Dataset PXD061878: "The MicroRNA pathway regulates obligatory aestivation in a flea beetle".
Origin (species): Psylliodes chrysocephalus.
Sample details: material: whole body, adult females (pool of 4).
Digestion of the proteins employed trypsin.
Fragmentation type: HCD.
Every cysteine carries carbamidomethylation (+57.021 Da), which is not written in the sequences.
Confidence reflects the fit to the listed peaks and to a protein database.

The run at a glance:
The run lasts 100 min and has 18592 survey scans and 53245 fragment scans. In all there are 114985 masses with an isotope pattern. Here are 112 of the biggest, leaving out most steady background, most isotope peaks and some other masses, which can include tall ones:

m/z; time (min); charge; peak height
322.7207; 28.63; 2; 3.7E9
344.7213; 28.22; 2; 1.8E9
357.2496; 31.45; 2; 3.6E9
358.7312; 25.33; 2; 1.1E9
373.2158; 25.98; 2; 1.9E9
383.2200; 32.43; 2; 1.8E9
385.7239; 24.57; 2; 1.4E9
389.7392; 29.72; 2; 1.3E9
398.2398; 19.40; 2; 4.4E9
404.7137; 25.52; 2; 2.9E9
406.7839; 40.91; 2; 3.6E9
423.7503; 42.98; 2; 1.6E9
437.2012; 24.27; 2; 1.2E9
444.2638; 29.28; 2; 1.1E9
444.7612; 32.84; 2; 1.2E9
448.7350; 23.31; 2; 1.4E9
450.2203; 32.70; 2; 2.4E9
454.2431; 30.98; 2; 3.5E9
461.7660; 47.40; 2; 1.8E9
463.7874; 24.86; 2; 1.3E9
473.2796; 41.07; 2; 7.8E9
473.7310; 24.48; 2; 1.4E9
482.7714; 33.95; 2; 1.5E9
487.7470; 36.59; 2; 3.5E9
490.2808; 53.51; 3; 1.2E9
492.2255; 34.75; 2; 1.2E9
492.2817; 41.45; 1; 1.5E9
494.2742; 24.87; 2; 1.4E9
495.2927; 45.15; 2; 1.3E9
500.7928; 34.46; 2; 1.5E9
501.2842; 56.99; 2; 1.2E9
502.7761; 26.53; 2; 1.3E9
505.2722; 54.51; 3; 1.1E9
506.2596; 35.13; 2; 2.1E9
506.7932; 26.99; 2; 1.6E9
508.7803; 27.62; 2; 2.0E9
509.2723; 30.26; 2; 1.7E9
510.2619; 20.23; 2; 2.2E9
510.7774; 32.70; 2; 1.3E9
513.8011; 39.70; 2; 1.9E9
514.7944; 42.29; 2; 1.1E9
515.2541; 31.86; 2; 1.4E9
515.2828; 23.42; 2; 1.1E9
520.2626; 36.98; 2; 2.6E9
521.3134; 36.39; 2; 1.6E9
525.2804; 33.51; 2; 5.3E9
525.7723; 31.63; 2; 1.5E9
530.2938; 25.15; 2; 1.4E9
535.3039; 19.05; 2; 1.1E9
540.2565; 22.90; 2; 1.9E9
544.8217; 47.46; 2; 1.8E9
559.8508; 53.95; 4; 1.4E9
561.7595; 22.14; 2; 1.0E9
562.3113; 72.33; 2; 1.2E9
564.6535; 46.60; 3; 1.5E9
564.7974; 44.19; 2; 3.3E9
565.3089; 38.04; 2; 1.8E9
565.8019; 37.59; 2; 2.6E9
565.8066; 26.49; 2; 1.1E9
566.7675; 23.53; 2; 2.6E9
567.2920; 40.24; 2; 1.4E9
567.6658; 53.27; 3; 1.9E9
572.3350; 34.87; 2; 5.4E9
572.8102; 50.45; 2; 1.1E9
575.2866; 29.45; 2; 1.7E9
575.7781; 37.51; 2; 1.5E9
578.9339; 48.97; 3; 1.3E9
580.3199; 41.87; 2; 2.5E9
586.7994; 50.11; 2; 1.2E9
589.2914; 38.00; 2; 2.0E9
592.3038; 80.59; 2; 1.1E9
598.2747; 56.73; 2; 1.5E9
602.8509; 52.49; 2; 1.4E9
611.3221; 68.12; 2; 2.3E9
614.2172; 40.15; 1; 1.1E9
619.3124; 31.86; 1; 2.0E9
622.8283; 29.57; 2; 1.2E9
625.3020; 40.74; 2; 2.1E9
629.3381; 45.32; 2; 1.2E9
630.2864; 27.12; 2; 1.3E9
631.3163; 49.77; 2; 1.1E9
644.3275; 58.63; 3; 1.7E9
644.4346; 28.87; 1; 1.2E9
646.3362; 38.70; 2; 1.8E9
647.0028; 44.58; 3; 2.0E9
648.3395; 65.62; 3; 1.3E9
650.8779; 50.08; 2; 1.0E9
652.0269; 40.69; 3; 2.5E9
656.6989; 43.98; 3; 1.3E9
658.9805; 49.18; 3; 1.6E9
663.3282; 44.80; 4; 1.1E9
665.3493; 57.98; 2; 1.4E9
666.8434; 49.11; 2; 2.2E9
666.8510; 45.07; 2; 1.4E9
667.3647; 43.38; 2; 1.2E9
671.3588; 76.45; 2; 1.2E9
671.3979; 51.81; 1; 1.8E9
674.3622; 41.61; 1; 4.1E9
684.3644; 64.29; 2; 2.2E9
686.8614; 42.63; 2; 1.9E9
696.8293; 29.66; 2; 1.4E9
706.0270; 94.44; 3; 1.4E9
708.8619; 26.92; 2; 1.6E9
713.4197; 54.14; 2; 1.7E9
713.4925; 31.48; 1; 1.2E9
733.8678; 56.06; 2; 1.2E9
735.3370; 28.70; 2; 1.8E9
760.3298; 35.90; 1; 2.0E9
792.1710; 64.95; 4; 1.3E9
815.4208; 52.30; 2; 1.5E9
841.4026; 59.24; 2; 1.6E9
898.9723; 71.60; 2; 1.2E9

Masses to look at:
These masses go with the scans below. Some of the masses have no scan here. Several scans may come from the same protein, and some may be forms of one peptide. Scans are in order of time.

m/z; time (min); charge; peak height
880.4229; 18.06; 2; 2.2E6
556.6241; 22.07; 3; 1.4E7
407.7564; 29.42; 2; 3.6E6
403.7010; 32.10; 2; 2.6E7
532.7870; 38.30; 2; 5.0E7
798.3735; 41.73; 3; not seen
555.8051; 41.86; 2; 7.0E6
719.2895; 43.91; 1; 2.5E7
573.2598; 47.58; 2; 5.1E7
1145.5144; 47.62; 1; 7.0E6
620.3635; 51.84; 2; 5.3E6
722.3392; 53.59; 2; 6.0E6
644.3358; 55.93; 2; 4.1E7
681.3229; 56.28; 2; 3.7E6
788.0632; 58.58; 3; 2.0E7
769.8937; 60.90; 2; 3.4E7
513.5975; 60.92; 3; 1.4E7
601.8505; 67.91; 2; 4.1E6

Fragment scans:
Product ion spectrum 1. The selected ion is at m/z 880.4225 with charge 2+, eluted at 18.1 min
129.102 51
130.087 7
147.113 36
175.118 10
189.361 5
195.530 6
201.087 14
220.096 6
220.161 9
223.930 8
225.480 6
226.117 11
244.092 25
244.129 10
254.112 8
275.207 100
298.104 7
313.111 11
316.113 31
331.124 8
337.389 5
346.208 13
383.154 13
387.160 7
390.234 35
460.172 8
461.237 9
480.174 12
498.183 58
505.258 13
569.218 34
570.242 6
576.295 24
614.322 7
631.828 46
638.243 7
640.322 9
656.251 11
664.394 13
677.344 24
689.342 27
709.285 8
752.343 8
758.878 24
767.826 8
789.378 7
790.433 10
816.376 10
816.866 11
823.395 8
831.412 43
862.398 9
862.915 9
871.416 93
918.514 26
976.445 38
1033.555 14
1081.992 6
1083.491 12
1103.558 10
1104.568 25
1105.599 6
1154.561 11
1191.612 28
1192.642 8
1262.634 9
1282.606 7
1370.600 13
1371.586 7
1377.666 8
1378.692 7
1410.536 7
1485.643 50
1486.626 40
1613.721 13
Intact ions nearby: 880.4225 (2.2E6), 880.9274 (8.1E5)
Likeliest peptide: [Gln->pyro-Glu]-QAAEDASADKLTADDKK
Confidence: 99%
Competing matches: nothing close
From: Heat shock protein 70 (PSYICH_LOCUS4921, A0A9P0GBN2)
Labelled peaks: y1 at 147.113 | y2 at 275.207 | y3 at 390.234 | y4 at 505.258 | y5 at 576.295 | y6 at 677.344 | y7 at 790.433 | y8 at 918.514 | y9 at 1033.555 | y10 at 1104.568 | y11 at 1191.612 | y12 at 1262.634 | y12(2+) at 631.828 | y13 at 1377.666 | y13(2+) at 689.342 | y15(2+) at 789.378 | b3 at 254.112 | b4 at 383.154 | b5 at 498.183 | b6 at 569.218 | b7 at 656.251 | b11 at 1083.491 | b14 at 1370.600 | b15 at 1485.643 | b16 at 1613.721 | y1-H2O at 129.102 | y1-NH3 at 130.087 | y16-NH3(2+) at 816.376 | b5-H2O at 480.174 | b7-H2O at 638.243 | b8-H2O at 709.285 | a3 at 226.117 | parent-H2O(2+) at 871.416 | internal-AE at 201.087 | internal-DK at 244.129 | internal-AED-H2O at 298.104 | internal-AED at 316.113

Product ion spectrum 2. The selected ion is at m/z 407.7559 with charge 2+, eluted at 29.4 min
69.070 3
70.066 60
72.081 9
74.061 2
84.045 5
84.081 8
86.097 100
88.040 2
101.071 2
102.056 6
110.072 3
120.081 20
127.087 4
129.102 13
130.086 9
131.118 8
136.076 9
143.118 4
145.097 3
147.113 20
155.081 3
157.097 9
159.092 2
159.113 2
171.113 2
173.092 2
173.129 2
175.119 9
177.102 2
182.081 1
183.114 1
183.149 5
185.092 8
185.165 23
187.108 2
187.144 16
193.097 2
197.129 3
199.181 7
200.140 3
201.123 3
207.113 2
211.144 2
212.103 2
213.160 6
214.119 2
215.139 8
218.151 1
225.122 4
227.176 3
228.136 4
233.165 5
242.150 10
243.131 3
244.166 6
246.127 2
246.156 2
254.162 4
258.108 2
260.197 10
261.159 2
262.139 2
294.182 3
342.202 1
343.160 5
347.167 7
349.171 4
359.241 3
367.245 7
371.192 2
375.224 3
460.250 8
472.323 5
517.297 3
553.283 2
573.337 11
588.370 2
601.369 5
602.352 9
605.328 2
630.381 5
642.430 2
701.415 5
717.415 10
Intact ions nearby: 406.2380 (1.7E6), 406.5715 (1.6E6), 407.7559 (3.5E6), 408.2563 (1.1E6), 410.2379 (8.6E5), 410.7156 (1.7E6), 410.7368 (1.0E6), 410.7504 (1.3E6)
Likeliest peptide: IVNIDIK
Confidence: 70%
Competing matches: IVDNILK (confidence 20%)
More than one peptide fits the precursor and some of the fragments.
From: Uncharacterized protein (PSYICH_LOCUS14235, A0A9P0DBY1), if the peptide is right
Labelled peaks under the best match: y1 at 147.113 | y2 at 260.197 | y3 at 375.224 | y5 at 602.352 | y6 at 701.415 | b2 at 213.160 | y1-H2O at 129.102 | y1-NH3 at 130.086 | a2 at 185.165 | internal-IDI at 342.202 | internal-NID at 343.160 | V immonium at 72.081 | K-NH3 immonium at 84.081 | L/I immonium at 86.097 | D immonium at 88.040

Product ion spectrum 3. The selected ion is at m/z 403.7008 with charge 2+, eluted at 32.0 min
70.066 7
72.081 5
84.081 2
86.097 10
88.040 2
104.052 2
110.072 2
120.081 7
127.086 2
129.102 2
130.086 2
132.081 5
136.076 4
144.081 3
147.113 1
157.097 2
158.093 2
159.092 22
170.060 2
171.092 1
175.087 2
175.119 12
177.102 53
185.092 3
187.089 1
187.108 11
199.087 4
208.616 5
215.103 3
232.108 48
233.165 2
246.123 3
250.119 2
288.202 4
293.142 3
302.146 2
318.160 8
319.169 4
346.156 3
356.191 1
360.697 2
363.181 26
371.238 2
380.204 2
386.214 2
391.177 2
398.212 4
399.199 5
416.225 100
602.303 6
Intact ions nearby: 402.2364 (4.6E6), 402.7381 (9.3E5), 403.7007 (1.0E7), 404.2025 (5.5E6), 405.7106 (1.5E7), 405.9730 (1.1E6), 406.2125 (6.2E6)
Likeliest peptide: none found

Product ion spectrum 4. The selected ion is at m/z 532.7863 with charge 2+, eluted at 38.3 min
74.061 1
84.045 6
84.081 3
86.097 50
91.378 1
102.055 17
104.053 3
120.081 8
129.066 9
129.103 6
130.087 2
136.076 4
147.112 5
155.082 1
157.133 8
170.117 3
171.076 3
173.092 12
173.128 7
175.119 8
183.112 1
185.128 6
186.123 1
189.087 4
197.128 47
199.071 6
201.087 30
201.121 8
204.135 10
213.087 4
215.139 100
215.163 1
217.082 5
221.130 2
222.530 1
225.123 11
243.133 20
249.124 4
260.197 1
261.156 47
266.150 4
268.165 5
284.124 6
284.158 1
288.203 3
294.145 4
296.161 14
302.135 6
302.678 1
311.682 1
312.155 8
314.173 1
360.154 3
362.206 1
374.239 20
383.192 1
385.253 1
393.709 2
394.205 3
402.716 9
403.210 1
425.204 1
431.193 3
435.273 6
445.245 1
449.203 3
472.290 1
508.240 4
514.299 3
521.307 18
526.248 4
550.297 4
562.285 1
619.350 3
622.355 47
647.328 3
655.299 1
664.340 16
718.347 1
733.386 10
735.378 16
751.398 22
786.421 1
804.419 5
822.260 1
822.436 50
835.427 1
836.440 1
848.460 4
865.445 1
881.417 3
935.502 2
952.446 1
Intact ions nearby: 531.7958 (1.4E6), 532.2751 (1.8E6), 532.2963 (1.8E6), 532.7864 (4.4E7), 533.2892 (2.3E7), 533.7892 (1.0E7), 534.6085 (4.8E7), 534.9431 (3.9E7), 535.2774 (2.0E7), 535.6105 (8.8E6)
Likeliest peptide: EIAETFLGGK
Confidence: 99%
Competing matches: nothing close
From: Heat shock protein 70 (PSYICH_LOCUS4921, A0A9P0GBN2)
Labelled peaks: y1 at 147.112 | y2 at 204.135 | y3 at 261.156 | y4 at 374.239 | y5 at 521.307 | y6 at 622.355 | y6(2+) at 311.682 | y7 at 751.398 | y8 at 822.436 | b2 at 243.133 | b3 at 314.173 | b7 at 804.419 | y1-H2O at 129.103 | y1-NH3 at 130.087 | y2-H2O at 186.123 | y6-H2O(2+) at 302.678 | y7-H2O at 733.386 | y8-H2O(2+) at 402.716 | y8-NH3(2+) at 403.210 | b2-H2O at 225.123 | b3-H2O at 296.161 | b4-H2O at 425.204 | b5-H2O at 526.248 | a1 at 102.055 | a2 at 215.139 | internal-IA-CO at 157.133 | internal-AE-CO at 173.092 | internal-IA at 185.128 | internal-AE at 201.087 | internal-TF-CO at 221.130 | internal-TF at 249.124 | internal-AET-H2O at 284.124 | internal-AET at 302.135 | internal-TFL at 362.206 | internal-AETF at 449.203 | T immonium at 74.061 | E-H2O immonium at 84.045 | K-NH3 immonium at 84.081 | L/I immonium at 86.097 | F immonium at 120.081

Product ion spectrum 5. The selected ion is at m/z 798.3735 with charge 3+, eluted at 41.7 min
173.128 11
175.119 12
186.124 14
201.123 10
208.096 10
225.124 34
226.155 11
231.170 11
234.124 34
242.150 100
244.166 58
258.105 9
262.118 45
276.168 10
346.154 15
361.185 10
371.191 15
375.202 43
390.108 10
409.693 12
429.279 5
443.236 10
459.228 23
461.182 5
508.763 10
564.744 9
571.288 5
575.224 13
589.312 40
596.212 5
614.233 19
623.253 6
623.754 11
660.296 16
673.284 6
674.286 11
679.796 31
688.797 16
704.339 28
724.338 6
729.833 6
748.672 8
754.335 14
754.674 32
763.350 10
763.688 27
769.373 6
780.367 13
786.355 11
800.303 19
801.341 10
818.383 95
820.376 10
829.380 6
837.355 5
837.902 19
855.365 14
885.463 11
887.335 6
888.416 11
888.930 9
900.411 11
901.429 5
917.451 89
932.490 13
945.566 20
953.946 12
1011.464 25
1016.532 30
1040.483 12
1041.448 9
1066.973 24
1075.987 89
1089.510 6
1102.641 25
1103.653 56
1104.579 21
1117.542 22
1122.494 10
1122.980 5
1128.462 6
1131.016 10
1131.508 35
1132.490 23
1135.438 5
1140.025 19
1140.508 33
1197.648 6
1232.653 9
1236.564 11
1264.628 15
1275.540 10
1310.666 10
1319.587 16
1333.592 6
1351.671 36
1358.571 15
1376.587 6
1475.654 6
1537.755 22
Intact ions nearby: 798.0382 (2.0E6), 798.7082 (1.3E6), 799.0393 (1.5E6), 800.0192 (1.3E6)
Likeliest peptide: IQEDMTHWSFTVVDDCGKPK
Confidence: 90%
Competing matches: nothing close
From: Heat shock protein 70 (PSYICH_LOCUS4921, A0A9P0GBN2)
Labelled peaks: y2 at 244.166 | y4 at 429.279 | y5 at 589.312 | y6 at 704.339 | y15(2+) at 888.930 | y19(2+) at 1140.508 | b2 at 242.150 | b3 at 371.191 | b7 at 855.365 | b8 at 1041.448 | b9 at 1128.462 | b9(2+) at 564.744 | b10 at 1275.540 | b11 at 1376.587 | b11(2+) at 688.797 | b12 at 1475.654 | y2-H2O at 226.155 | y7-H2O at 801.341 | y8-H2O at 900.411 | y14-H2O(2+) at 829.380 | y19-H2O(2+) at 1131.508 | b2-NH3 at 225.124 | b7-H2O at 837.355 | b11-H2O at 1358.571 | b11-H2O(2+) at 679.796 | b12-NH3(2+) at 729.833 | b18-NH3(2+) at 1066.973 | internal-CGK at 346.154 | internal-DCGK at 461.182

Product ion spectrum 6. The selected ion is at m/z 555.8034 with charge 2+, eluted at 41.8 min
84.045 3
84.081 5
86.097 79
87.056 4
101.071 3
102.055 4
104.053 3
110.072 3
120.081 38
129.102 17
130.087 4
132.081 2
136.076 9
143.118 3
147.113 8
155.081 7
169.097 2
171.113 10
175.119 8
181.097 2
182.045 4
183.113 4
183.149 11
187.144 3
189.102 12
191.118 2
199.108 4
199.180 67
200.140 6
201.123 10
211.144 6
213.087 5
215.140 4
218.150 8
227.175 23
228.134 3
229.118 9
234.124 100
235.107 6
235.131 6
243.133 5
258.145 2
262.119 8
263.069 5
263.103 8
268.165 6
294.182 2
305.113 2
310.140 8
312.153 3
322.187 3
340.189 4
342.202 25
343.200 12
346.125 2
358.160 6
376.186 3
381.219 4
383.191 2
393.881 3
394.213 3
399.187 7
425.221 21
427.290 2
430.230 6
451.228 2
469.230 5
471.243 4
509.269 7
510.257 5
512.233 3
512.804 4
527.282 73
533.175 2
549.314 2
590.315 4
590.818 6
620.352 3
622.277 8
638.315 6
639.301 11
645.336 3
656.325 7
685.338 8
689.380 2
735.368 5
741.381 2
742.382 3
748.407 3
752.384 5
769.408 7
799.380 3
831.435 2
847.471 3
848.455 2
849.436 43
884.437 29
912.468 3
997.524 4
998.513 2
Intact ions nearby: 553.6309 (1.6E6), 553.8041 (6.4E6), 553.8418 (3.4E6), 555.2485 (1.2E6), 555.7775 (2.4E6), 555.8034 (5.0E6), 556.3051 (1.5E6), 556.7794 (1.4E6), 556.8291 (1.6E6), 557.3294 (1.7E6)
Likeliest peptide: LLDLEPPDAK
Confidence: 99%
Competing matches: nothing close
From: Uncharacterized protein (PSYICH_LOCUS5404, A0A9P0CRH0)
Labelled peaks: y1 at 147.113 | y2 at 218.150 | y4 at 430.230 | y5 at 527.282 | y6 at 656.325 | y7 at 769.408 | y8 at 884.437 | y9 at 997.524 | b2 at 227.175 | b3 at 342.202 | y1-H2O at 129.102 | y1-NH3 at 130.087 | y2-H2O at 200.140 | y2-NH3 at 201.123 | y5-H2O at 509.269 | y5-NH3 at 510.257 | y6-H2O at 638.315 | y6-NH3 at 639.301 | y7-NH3 at 752.384 | a2 at 199.180 | internal-PD at 213.087 | internal-LE-CO at 215.140 | internal-LD at 229.118 | internal-LE at 243.133 | internal-PPD at 310.140 | internal-LEP at 340.189 | internal-DLE at 358.160 | internal-LDLE at 471.243 | E-H2O immonium at 84.045 | K-NH3 immonium at 84.081 | L/I immonium at 86.097 | E immonium at 102.055

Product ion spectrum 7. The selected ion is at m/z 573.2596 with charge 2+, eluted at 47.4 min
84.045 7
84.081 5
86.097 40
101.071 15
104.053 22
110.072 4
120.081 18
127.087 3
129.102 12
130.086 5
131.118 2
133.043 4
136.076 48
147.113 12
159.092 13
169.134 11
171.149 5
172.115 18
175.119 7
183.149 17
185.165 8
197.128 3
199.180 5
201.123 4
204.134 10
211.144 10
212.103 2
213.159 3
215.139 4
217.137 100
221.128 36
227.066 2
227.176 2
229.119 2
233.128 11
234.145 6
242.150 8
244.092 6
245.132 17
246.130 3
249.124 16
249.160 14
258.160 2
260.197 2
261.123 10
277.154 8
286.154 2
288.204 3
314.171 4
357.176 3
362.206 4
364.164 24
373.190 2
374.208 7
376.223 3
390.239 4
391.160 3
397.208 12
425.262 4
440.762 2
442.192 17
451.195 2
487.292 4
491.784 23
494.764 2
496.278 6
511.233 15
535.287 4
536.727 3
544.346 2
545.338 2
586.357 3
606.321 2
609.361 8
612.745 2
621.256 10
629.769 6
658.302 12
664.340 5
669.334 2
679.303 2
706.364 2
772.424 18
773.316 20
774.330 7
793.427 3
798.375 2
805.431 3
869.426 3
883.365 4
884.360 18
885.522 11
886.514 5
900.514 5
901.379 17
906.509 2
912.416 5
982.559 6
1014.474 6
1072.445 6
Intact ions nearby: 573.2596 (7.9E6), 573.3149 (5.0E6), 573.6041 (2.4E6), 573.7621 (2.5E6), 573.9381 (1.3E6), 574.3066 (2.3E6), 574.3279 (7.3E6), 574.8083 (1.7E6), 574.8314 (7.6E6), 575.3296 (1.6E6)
Likeliest peptide: MLQDFFCGK
Confidence: 99%
Competing matches: nothing close
From: Heat shock protein 70 (PSYICH_LOCUS4921, A0A9P0GBN2)
Labelled peaks: y1 at 147.113 | y2 at 204.134 | y3 at 364.164 | y4 at 511.233 | y5 at 658.302 | y7 at 901.379 | y7(2+) at 451.195 | y8 at 1014.474 | b2 at 245.132 | b3 at 373.190 | y1-H2O at 129.102 | y1-NH3 at 130.086 | y7-NH3 at 884.360 | y7-H2O(2+) at 442.192 | a2 at 217.137 | internal-LQD at 357.176 | internal-QDF at 391.160 | Q-NH3 immonium at 84.045 | K-NH3 immonium at 84.081 | L/I immonium at 86.097 | Q immonium at 101.071 | M immonium at 104.053 | F immonium at 120.081 | C(cam) immonium at 133.043
Another precursor seems to contribute: YPLYLVYSK (2+, m/z 573.32): y2 at 234.145 | b2 at 261.123 | b3 at 374.208 | y3 at 397.208 | y4 at 496.278 | y5 at 609.361 | y6 at 772.424 | y8 at 982.559

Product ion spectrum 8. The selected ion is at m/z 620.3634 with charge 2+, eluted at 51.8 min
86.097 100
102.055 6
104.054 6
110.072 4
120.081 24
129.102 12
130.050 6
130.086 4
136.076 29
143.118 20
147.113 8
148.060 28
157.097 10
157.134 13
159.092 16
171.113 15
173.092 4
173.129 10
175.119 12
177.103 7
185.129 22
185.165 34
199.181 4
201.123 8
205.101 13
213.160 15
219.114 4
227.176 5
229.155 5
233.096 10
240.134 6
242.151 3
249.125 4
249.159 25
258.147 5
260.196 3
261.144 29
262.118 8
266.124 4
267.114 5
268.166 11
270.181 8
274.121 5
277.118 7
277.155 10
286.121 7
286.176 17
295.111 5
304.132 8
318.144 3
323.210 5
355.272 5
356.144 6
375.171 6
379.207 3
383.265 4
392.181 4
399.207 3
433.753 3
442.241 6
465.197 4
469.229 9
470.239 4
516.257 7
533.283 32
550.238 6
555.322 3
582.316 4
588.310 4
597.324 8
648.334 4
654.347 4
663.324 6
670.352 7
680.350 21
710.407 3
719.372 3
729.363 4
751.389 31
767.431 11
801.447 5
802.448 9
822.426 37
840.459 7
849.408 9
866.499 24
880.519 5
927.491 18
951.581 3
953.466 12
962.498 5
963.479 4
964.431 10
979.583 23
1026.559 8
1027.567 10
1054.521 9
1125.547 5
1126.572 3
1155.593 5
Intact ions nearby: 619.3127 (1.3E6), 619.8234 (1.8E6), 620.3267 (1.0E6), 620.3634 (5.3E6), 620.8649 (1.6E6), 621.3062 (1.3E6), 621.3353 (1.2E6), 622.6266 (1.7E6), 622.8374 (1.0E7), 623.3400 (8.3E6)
Likeliest peptide: IVGLKPEEILE
Confidence: 99%
Competing matches: nothing close
From: Uncharacterized protein (PSYICH_LOCUS14235, A0A9P0DBY1)
Labelled peaks: y1 at 148.060 | y2 at 261.144 | y6 at 729.363 | y9 at 1027.567 | b2 at 213.160 | b3 at 270.181 | b4 at 383.265 | b8 at 866.499 | b8(2+) at 433.753 | b9 at 979.583 | y1-H2O at 130.050 | a2 at 185.165 | a4 at 355.272 | a9 at 951.581 | internal-PEE at 356.144 | internal-PEEI at 469.229 | internal-PEEIL at 582.316 | L/I immonium at 86.097 | E immonium at 102.055
Another precursor seems to contribute: LATMAAFPNFR (2+, m/z 619.82): y1 at 175.119 | b2 at 185.129 | b3 at 286.176 | y4 at 533.283 | y5 at 680.350 | y6 at 751.389 | y7 at 822.426 | y8 at 953.466 | y10 at 1125.547

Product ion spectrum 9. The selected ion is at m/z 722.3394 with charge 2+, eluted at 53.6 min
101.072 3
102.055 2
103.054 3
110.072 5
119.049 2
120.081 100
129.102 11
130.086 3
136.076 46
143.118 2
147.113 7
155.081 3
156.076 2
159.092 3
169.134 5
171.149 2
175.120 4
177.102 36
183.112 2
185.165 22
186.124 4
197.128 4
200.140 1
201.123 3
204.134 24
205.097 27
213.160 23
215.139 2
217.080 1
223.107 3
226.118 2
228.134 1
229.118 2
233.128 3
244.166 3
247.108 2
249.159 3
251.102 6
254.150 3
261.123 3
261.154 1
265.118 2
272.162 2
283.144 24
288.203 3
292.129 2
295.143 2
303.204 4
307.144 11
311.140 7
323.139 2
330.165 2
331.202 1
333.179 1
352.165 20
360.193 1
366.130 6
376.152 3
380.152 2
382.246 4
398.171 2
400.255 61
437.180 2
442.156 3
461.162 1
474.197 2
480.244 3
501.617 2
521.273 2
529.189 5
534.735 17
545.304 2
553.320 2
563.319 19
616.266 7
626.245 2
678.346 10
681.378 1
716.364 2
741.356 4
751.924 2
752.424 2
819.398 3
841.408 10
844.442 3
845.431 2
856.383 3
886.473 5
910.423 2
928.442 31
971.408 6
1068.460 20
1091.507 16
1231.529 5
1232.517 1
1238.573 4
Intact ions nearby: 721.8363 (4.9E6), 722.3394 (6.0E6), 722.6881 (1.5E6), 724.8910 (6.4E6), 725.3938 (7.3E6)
Likeliest peptide: GFFYSYDYPVGK selected as M+1
Confidence: 99%
Competing matches: nothing close
From: Uncharacterized protein (PSYICH_LOCUS5404, A0A9P0CRH0)
Labelled peaks: y1 at 147.113 | y2 at 204.134 | y3 at 303.204 | y4 at 400.255 | y5 at 563.319 | y6 at 678.346 | y7 at 841.408 | y8 at 928.442 | y9 at 1091.507 | y10 at 1238.573 | b2 at 205.097 | b3 at 352.165 | y1-H2O at 129.102 | y1-NH3 at 130.086 | y2-H2O at 186.124 | y4-H2O at 382.246 | y8-H2O at 910.423 | a2 at 177.102 | internal-PV-CO at 169.134 | internal-PV at 197.128 | internal-YS-CO at 223.107 | internal-YP-CO at 233.128 | internal-YS at 251.102 | internal-PVG at 254.150 | internal-YP at 261.123 | internal-FY-CO at 283.144 | internal-FF at 295.143 | internal-FY at 311.140 | internal-YPV at 360.193 | internal-SYD at 366.130 | internal-DYP at 376.152 | internal-FYS at 398.171 | F immonium at 120.081 | Y immonium at 136.076

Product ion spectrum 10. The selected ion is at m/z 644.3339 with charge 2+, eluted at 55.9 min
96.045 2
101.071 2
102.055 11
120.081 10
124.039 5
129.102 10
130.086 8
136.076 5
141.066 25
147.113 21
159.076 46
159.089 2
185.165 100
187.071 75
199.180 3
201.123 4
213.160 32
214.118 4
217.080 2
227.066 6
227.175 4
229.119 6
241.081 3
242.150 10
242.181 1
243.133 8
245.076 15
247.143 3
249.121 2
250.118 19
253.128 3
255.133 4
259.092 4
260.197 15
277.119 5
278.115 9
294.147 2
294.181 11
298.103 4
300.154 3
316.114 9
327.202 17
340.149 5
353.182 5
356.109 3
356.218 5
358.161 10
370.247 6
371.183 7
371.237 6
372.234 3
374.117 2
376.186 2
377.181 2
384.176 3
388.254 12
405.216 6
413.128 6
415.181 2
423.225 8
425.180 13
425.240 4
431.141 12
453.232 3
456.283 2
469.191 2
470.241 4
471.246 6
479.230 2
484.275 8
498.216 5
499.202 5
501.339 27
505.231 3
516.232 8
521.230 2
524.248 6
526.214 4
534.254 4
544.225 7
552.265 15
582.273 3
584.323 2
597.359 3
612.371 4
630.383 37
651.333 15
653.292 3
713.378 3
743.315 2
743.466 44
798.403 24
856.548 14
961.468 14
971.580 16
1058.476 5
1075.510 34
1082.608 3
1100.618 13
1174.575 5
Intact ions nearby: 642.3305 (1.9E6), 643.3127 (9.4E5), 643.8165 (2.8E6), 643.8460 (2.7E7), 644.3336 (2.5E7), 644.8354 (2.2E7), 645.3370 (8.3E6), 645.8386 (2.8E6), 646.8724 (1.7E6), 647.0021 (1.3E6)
Likeliest peptide: LVNYFVEEFK
Confidence: 99%
Competing matches: nothing close
From: Heat shock protein 70 (PSYICH_LOCUS4921, A0A9P0GBN2)
Labelled peaks: y1 at 147.113 | y2 at 294.181 | y3 at 423.225 | y4 at 552.265 | y5 at 651.333 | y6 at 798.403 | y7 at 961.468 | y8 at 1075.510 | y9 at 1174.575 | b2 at 213.160 | b3 at 327.202 | y1-H2O at 129.102 | y1-NH3 at 130.086 | y3-H2O at 405.216 | y4-H2O at 534.254 | y8-NH3 at 1058.476 | a2 at 185.165 | internal-VEE-H2O at 340.149 | internal-VEE at 358.161 | internal-FVE at 376.186 | internal-VNY at 377.181 | internal-NYF at 425.180 | internal-FVEE at 505.231 | internal-VNYF at 524.248 | E immonium at 102.055 | F immonium at 120.081 | Y immonium at 136.076
Another precursor seems to contribute: GEEDLLELQIK (2+, m/z 643.85): b2 at 187.071 | y2 at 260.197 | b3 at 316.114 | y3 at 388.254 | b4 at 431.141 | y4 at 501.339 | b5 at 544.225 | y5 at 630.383 | y6 at 743.466 | y7 at 856.548 | y8 at 971.580 | y9 at 1100.618

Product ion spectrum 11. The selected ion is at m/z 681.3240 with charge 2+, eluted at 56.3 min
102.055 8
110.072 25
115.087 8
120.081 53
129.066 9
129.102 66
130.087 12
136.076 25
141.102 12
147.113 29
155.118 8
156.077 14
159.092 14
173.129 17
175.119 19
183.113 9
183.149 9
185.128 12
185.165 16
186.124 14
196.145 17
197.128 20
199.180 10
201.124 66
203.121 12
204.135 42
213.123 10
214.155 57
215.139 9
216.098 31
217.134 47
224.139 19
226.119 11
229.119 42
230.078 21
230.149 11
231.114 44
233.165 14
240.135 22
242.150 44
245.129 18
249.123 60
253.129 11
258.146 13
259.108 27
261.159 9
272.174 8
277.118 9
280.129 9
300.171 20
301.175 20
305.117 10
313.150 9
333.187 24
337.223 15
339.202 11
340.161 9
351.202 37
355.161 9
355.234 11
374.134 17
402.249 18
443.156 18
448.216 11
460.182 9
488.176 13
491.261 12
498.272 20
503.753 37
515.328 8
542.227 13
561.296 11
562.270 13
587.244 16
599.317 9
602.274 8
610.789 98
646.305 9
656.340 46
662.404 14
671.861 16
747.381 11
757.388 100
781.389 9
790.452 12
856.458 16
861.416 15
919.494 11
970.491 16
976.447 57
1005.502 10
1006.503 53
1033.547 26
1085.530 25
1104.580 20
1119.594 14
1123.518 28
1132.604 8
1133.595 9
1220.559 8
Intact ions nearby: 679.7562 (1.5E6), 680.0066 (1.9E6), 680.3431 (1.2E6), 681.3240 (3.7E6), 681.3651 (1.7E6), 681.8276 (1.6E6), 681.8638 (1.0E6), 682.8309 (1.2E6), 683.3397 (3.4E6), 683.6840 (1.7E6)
Likeliest peptide: EFDNVTGTFFGK
Confidence: 99%
Competing matches: nothing close
From: Uncharacterized protein (PSYICH_LOCUS14235, A0A9P0DBY1)
Labelled peaks: y1 at 147.113 | y2 at 204.135 | y3 at 351.202 | y4 at 498.272 | y5 at 599.317 | y6 at 656.340 | y7 at 757.388 | y8 at 856.458 | y9 at 970.491 | y10 at 1085.530 | b2 at 277.118 | y1-H2O at 129.102 | y1-NH3 at 130.087 | y2-H2O at 186.124 | b2-H2O at 259.108 | b3-H2O at 374.134 | b4-H2O at 488.176 | b5-H2O at 587.244 | a1 at 102.055 | a2 at 249.123 | internal-VTG-H2O at 240.135 | internal-VTG at 258.146 | F immonium at 120.081

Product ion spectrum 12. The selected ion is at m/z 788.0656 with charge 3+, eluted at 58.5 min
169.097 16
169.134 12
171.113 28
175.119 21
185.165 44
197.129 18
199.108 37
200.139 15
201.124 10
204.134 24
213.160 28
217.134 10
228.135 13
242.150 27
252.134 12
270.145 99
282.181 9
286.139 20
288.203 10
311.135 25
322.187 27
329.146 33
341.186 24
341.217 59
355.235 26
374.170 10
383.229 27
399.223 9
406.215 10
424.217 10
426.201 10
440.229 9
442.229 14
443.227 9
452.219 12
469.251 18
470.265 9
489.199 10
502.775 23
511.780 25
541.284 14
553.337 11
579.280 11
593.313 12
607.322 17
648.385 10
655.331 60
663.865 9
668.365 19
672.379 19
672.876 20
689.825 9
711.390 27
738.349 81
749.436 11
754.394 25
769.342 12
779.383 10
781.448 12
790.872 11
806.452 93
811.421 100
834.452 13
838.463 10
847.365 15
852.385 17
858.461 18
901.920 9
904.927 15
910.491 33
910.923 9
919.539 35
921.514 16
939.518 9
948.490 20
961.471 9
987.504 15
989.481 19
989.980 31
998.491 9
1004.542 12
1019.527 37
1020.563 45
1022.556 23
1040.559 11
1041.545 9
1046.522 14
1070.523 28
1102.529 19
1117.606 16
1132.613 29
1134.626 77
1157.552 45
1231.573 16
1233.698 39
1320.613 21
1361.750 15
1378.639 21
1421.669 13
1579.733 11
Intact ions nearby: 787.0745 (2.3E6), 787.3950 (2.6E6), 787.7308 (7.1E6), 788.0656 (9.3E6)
Likeliest peptide: TPAIGIDLGTTYSCVGVWQHGK selected as M+2
Confidence: 99%
Competing matches: nothing close
From: Heat shock protein 70 (PSYICH_LOCUS4921, A0A9P0GBN2)
Labelled peaks: y2 at 204.134 | y4 at 469.251 | y5 at 655.331 | y6 at 754.394 | y7 at 811.421 | y7(2+) at 406.215 | y8 at 910.491 | y9 at 1070.523 | y10 at 1157.552 | y10(2+) at 579.280 | y11 at 1320.613 | y12 at 1421.669 | y14 at 1579.733 | y18(2+) at 989.481 | b2 at 199.108 | b3 at 270.145 | b4 at 383.229 | b6 at 553.337 | b7 at 668.365 | b8 at 781.448 | b9 at 838.463 | b10 at 939.518 | b11 at 1040.559 | b3-H2O at 252.134 | b10-H2O at 921.514 | b11-H2O at 1022.556 | a2 at 171.113 | a3 at 242.150 | a4 at 355.235 | internal-PAI at 282.181 | internal-GID at 286.139 | internal-IGID at 399.223 | y18(2+) 13C at 989.980

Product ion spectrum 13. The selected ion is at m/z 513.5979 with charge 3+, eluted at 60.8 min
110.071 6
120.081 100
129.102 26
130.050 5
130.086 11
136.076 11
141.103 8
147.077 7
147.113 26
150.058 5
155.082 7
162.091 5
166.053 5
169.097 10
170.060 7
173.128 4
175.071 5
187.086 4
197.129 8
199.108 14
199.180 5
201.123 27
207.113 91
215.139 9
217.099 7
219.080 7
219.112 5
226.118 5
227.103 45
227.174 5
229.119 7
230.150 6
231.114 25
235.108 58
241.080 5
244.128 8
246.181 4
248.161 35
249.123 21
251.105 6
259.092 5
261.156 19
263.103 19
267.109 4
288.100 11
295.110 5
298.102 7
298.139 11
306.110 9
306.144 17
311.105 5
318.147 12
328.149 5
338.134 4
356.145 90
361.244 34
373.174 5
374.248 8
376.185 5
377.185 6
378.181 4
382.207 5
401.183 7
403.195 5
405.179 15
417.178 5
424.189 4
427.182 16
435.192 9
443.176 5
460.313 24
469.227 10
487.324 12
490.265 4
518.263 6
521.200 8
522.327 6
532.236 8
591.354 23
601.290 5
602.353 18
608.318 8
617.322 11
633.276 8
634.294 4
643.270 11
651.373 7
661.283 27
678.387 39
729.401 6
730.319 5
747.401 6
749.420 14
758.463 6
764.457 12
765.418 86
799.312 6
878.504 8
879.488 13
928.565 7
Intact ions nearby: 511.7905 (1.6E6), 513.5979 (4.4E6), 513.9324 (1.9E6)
Likeliest peptide: SFAPEEISSMVLTK
Confidence: 99%
Competing matches: nothing close
From: Heat shock protein 70 (PSYICH_LOCUS4921, A0A9P0GBN2)
Labelled peaks: y1 at 147.113 | y2 at 248.161 | y3 at 361.244 | y4 at 460.313 | y5 at 591.354 | y6 at 678.387 | y7 at 765.418 | y8 at 878.504 | y11(2+) at 617.322 | b2 at 235.108 | b3 at 306.144 | b4 at 403.195 | b5 at 532.236 | b6 at 661.283 | y1-H2O at 129.102 | y1-NH3 at 130.086 | y2-H2O at 230.150 | y7-H2O at 747.401 | y11-H2O(2+) at 608.318 | b2-H2O at 217.099 | b6-H2O at 643.270 | a2 at 207.113 | internal-AP-CO at 141.103 | internal-SS-CO at 147.077 | internal-AP at 169.097 | internal-IS-CO at 173.128 | internal-SS at 175.071 | internal-LT-H2O at 197.129 | internal-PE-CO at 199.108 | internal-IS at 201.123 | internal-LT at 215.139 | internal-SM at 219.080 | internal-FA at 219.112 | internal-PE at 227.103 | internal-EE-H2O at 241.080 | internal-EE at 259.092 | internal-SSM-H2O at 288.100 | internal-APE at 298.139 | internal-SSM at 306.110 | internal-SMV at 318.147 | internal-PEE-H2O at 338.134 | internal-PEE at 356.145 | internal-SSMV at 405.179 | internal-APEE at 427.182 | internal-PEEI at 469.227 | F immonium at 120.081

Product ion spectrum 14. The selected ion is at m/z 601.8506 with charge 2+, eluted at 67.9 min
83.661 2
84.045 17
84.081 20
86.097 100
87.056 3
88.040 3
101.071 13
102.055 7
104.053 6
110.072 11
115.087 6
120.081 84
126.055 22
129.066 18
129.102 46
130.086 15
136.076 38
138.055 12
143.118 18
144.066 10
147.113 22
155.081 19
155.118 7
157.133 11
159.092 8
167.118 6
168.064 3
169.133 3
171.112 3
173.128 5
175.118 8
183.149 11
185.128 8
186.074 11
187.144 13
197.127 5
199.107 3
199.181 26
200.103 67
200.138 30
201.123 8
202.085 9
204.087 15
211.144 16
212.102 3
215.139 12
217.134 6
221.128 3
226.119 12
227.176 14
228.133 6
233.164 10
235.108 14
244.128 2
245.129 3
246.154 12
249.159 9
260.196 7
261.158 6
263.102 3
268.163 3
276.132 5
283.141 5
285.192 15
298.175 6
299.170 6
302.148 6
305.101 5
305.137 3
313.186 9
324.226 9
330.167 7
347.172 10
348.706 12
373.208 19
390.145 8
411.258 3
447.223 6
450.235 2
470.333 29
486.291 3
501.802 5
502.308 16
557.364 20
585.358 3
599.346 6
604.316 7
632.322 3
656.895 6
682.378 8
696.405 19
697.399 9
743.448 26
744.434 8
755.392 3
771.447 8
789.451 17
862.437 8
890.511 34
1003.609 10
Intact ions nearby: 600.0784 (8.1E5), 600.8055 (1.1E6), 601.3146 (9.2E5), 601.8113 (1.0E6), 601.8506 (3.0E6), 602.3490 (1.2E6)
Likeliest peptide: GAALFWSPLIK
Confidence: 99%
Competing matches: nothing close
From: Arylsulfatase 1 (sulf1, A0A384WXF9)
Labelled peaks: y1 at 147.113 | y2 at 260.196 | y4 at 470.333 | y5 at 557.364 | y6 at 743.448 | y7 at 890.511 | y8 at 1003.609 | y8(2+) at 502.308 | b2 at 129.066 | b3 at 200.103 | b4 at 313.186 | y1-H2O at 129.102 | y1-NH3 at 130.086 | a2 at 101.071 | a4 at 285.192 | internal-SPL at 298.175 | internal-PLI at 324.226 | internal-SPLI at 411.258 | K-NH3 immonium at 84.081 | L/I immonium at 86.097 | F immonium at 120.081 | W immonium at 159.092

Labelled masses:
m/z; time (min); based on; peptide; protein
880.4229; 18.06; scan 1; [Gln->pyro-Glu]-QAAEDASADKLTADDKK; Heat shock protein 70 (A0A9P0GBN2)
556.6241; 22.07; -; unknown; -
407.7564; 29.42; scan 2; IVNIDIK (uncertain); Uncharacterized protein (A0A9P0DBY1), if the peptide is right
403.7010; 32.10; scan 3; unknown; -
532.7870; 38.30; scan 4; EIAETFLGGK; Heat shock protein 70 (A0A9P0GBN2)
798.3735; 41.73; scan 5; IQEDMTHWSFTVVDDCGKPK; Heat shock protein 70 (A0A9P0GBN2)
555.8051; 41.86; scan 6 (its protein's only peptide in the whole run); LLDLEPPDAK; Uncharacterized protein (A0A9P0CRH0) (rests on one peptide)
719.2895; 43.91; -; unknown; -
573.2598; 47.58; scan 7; MLQDFFCGK; Heat shock protein 70 (A0A9P0GBN2)
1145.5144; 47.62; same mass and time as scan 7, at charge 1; MLQDFFCGK; Heat shock protein 70 (A0A9P0GBN2)
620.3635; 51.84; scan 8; IVGLKPEEILE; Uncharacterized protein (A0A9P0DBY1)
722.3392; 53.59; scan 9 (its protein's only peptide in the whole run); GFFYSYDYPVGK selected as M+1; Uncharacterized protein (A0A9P0CRH0) (rests on one peptide)
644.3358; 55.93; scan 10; LVNYFVEEFK; Heat shock protein 70 (A0A9P0GBN2)
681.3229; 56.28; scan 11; EFDNVTGTFFGK; Uncharacterized protein (A0A9P0DBY1)
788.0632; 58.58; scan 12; TPAIGIDLGTTYSCVGVWQHGK selected as M+2; Heat shock protein 70 (A0A9P0GBN2)
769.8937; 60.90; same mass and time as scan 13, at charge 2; SFAPEEISSMVLTK; Heat shock protein 70 (A0A9P0GBN2)
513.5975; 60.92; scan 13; SFAPEEISSMVLTK; Heat shock protein 70 (A0A9P0GBN2)
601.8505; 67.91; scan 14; GAALFWSPLIK; sulf1

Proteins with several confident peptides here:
- Scans 1, 4, 5, 7, 10, 12 and 13: 7 peptides of Heat shock protein 70 (PSYICH_LOCUS4921, A0A9P0GBN2). These scans cover residues 4-25, 83-102, 113-126, 129-138, 238-247, 350-358 and 552-568 of its 633 residues.
- Scans 6 and 9: 2 peptides of Uncharacterized protein (PSYICH_LOCUS5404, A0A9P0CRH0). These scans cover residues 24-33 and 396-407 of its 453 residues.
- Scans 8 and 11: 2 peptides of Uncharacterized protein (PSYICH_LOCUS14235, A0A9P0DBY1). These scans cover residues 286-297 and 323-333 of its 333 residues. Scan 2 may belong here too.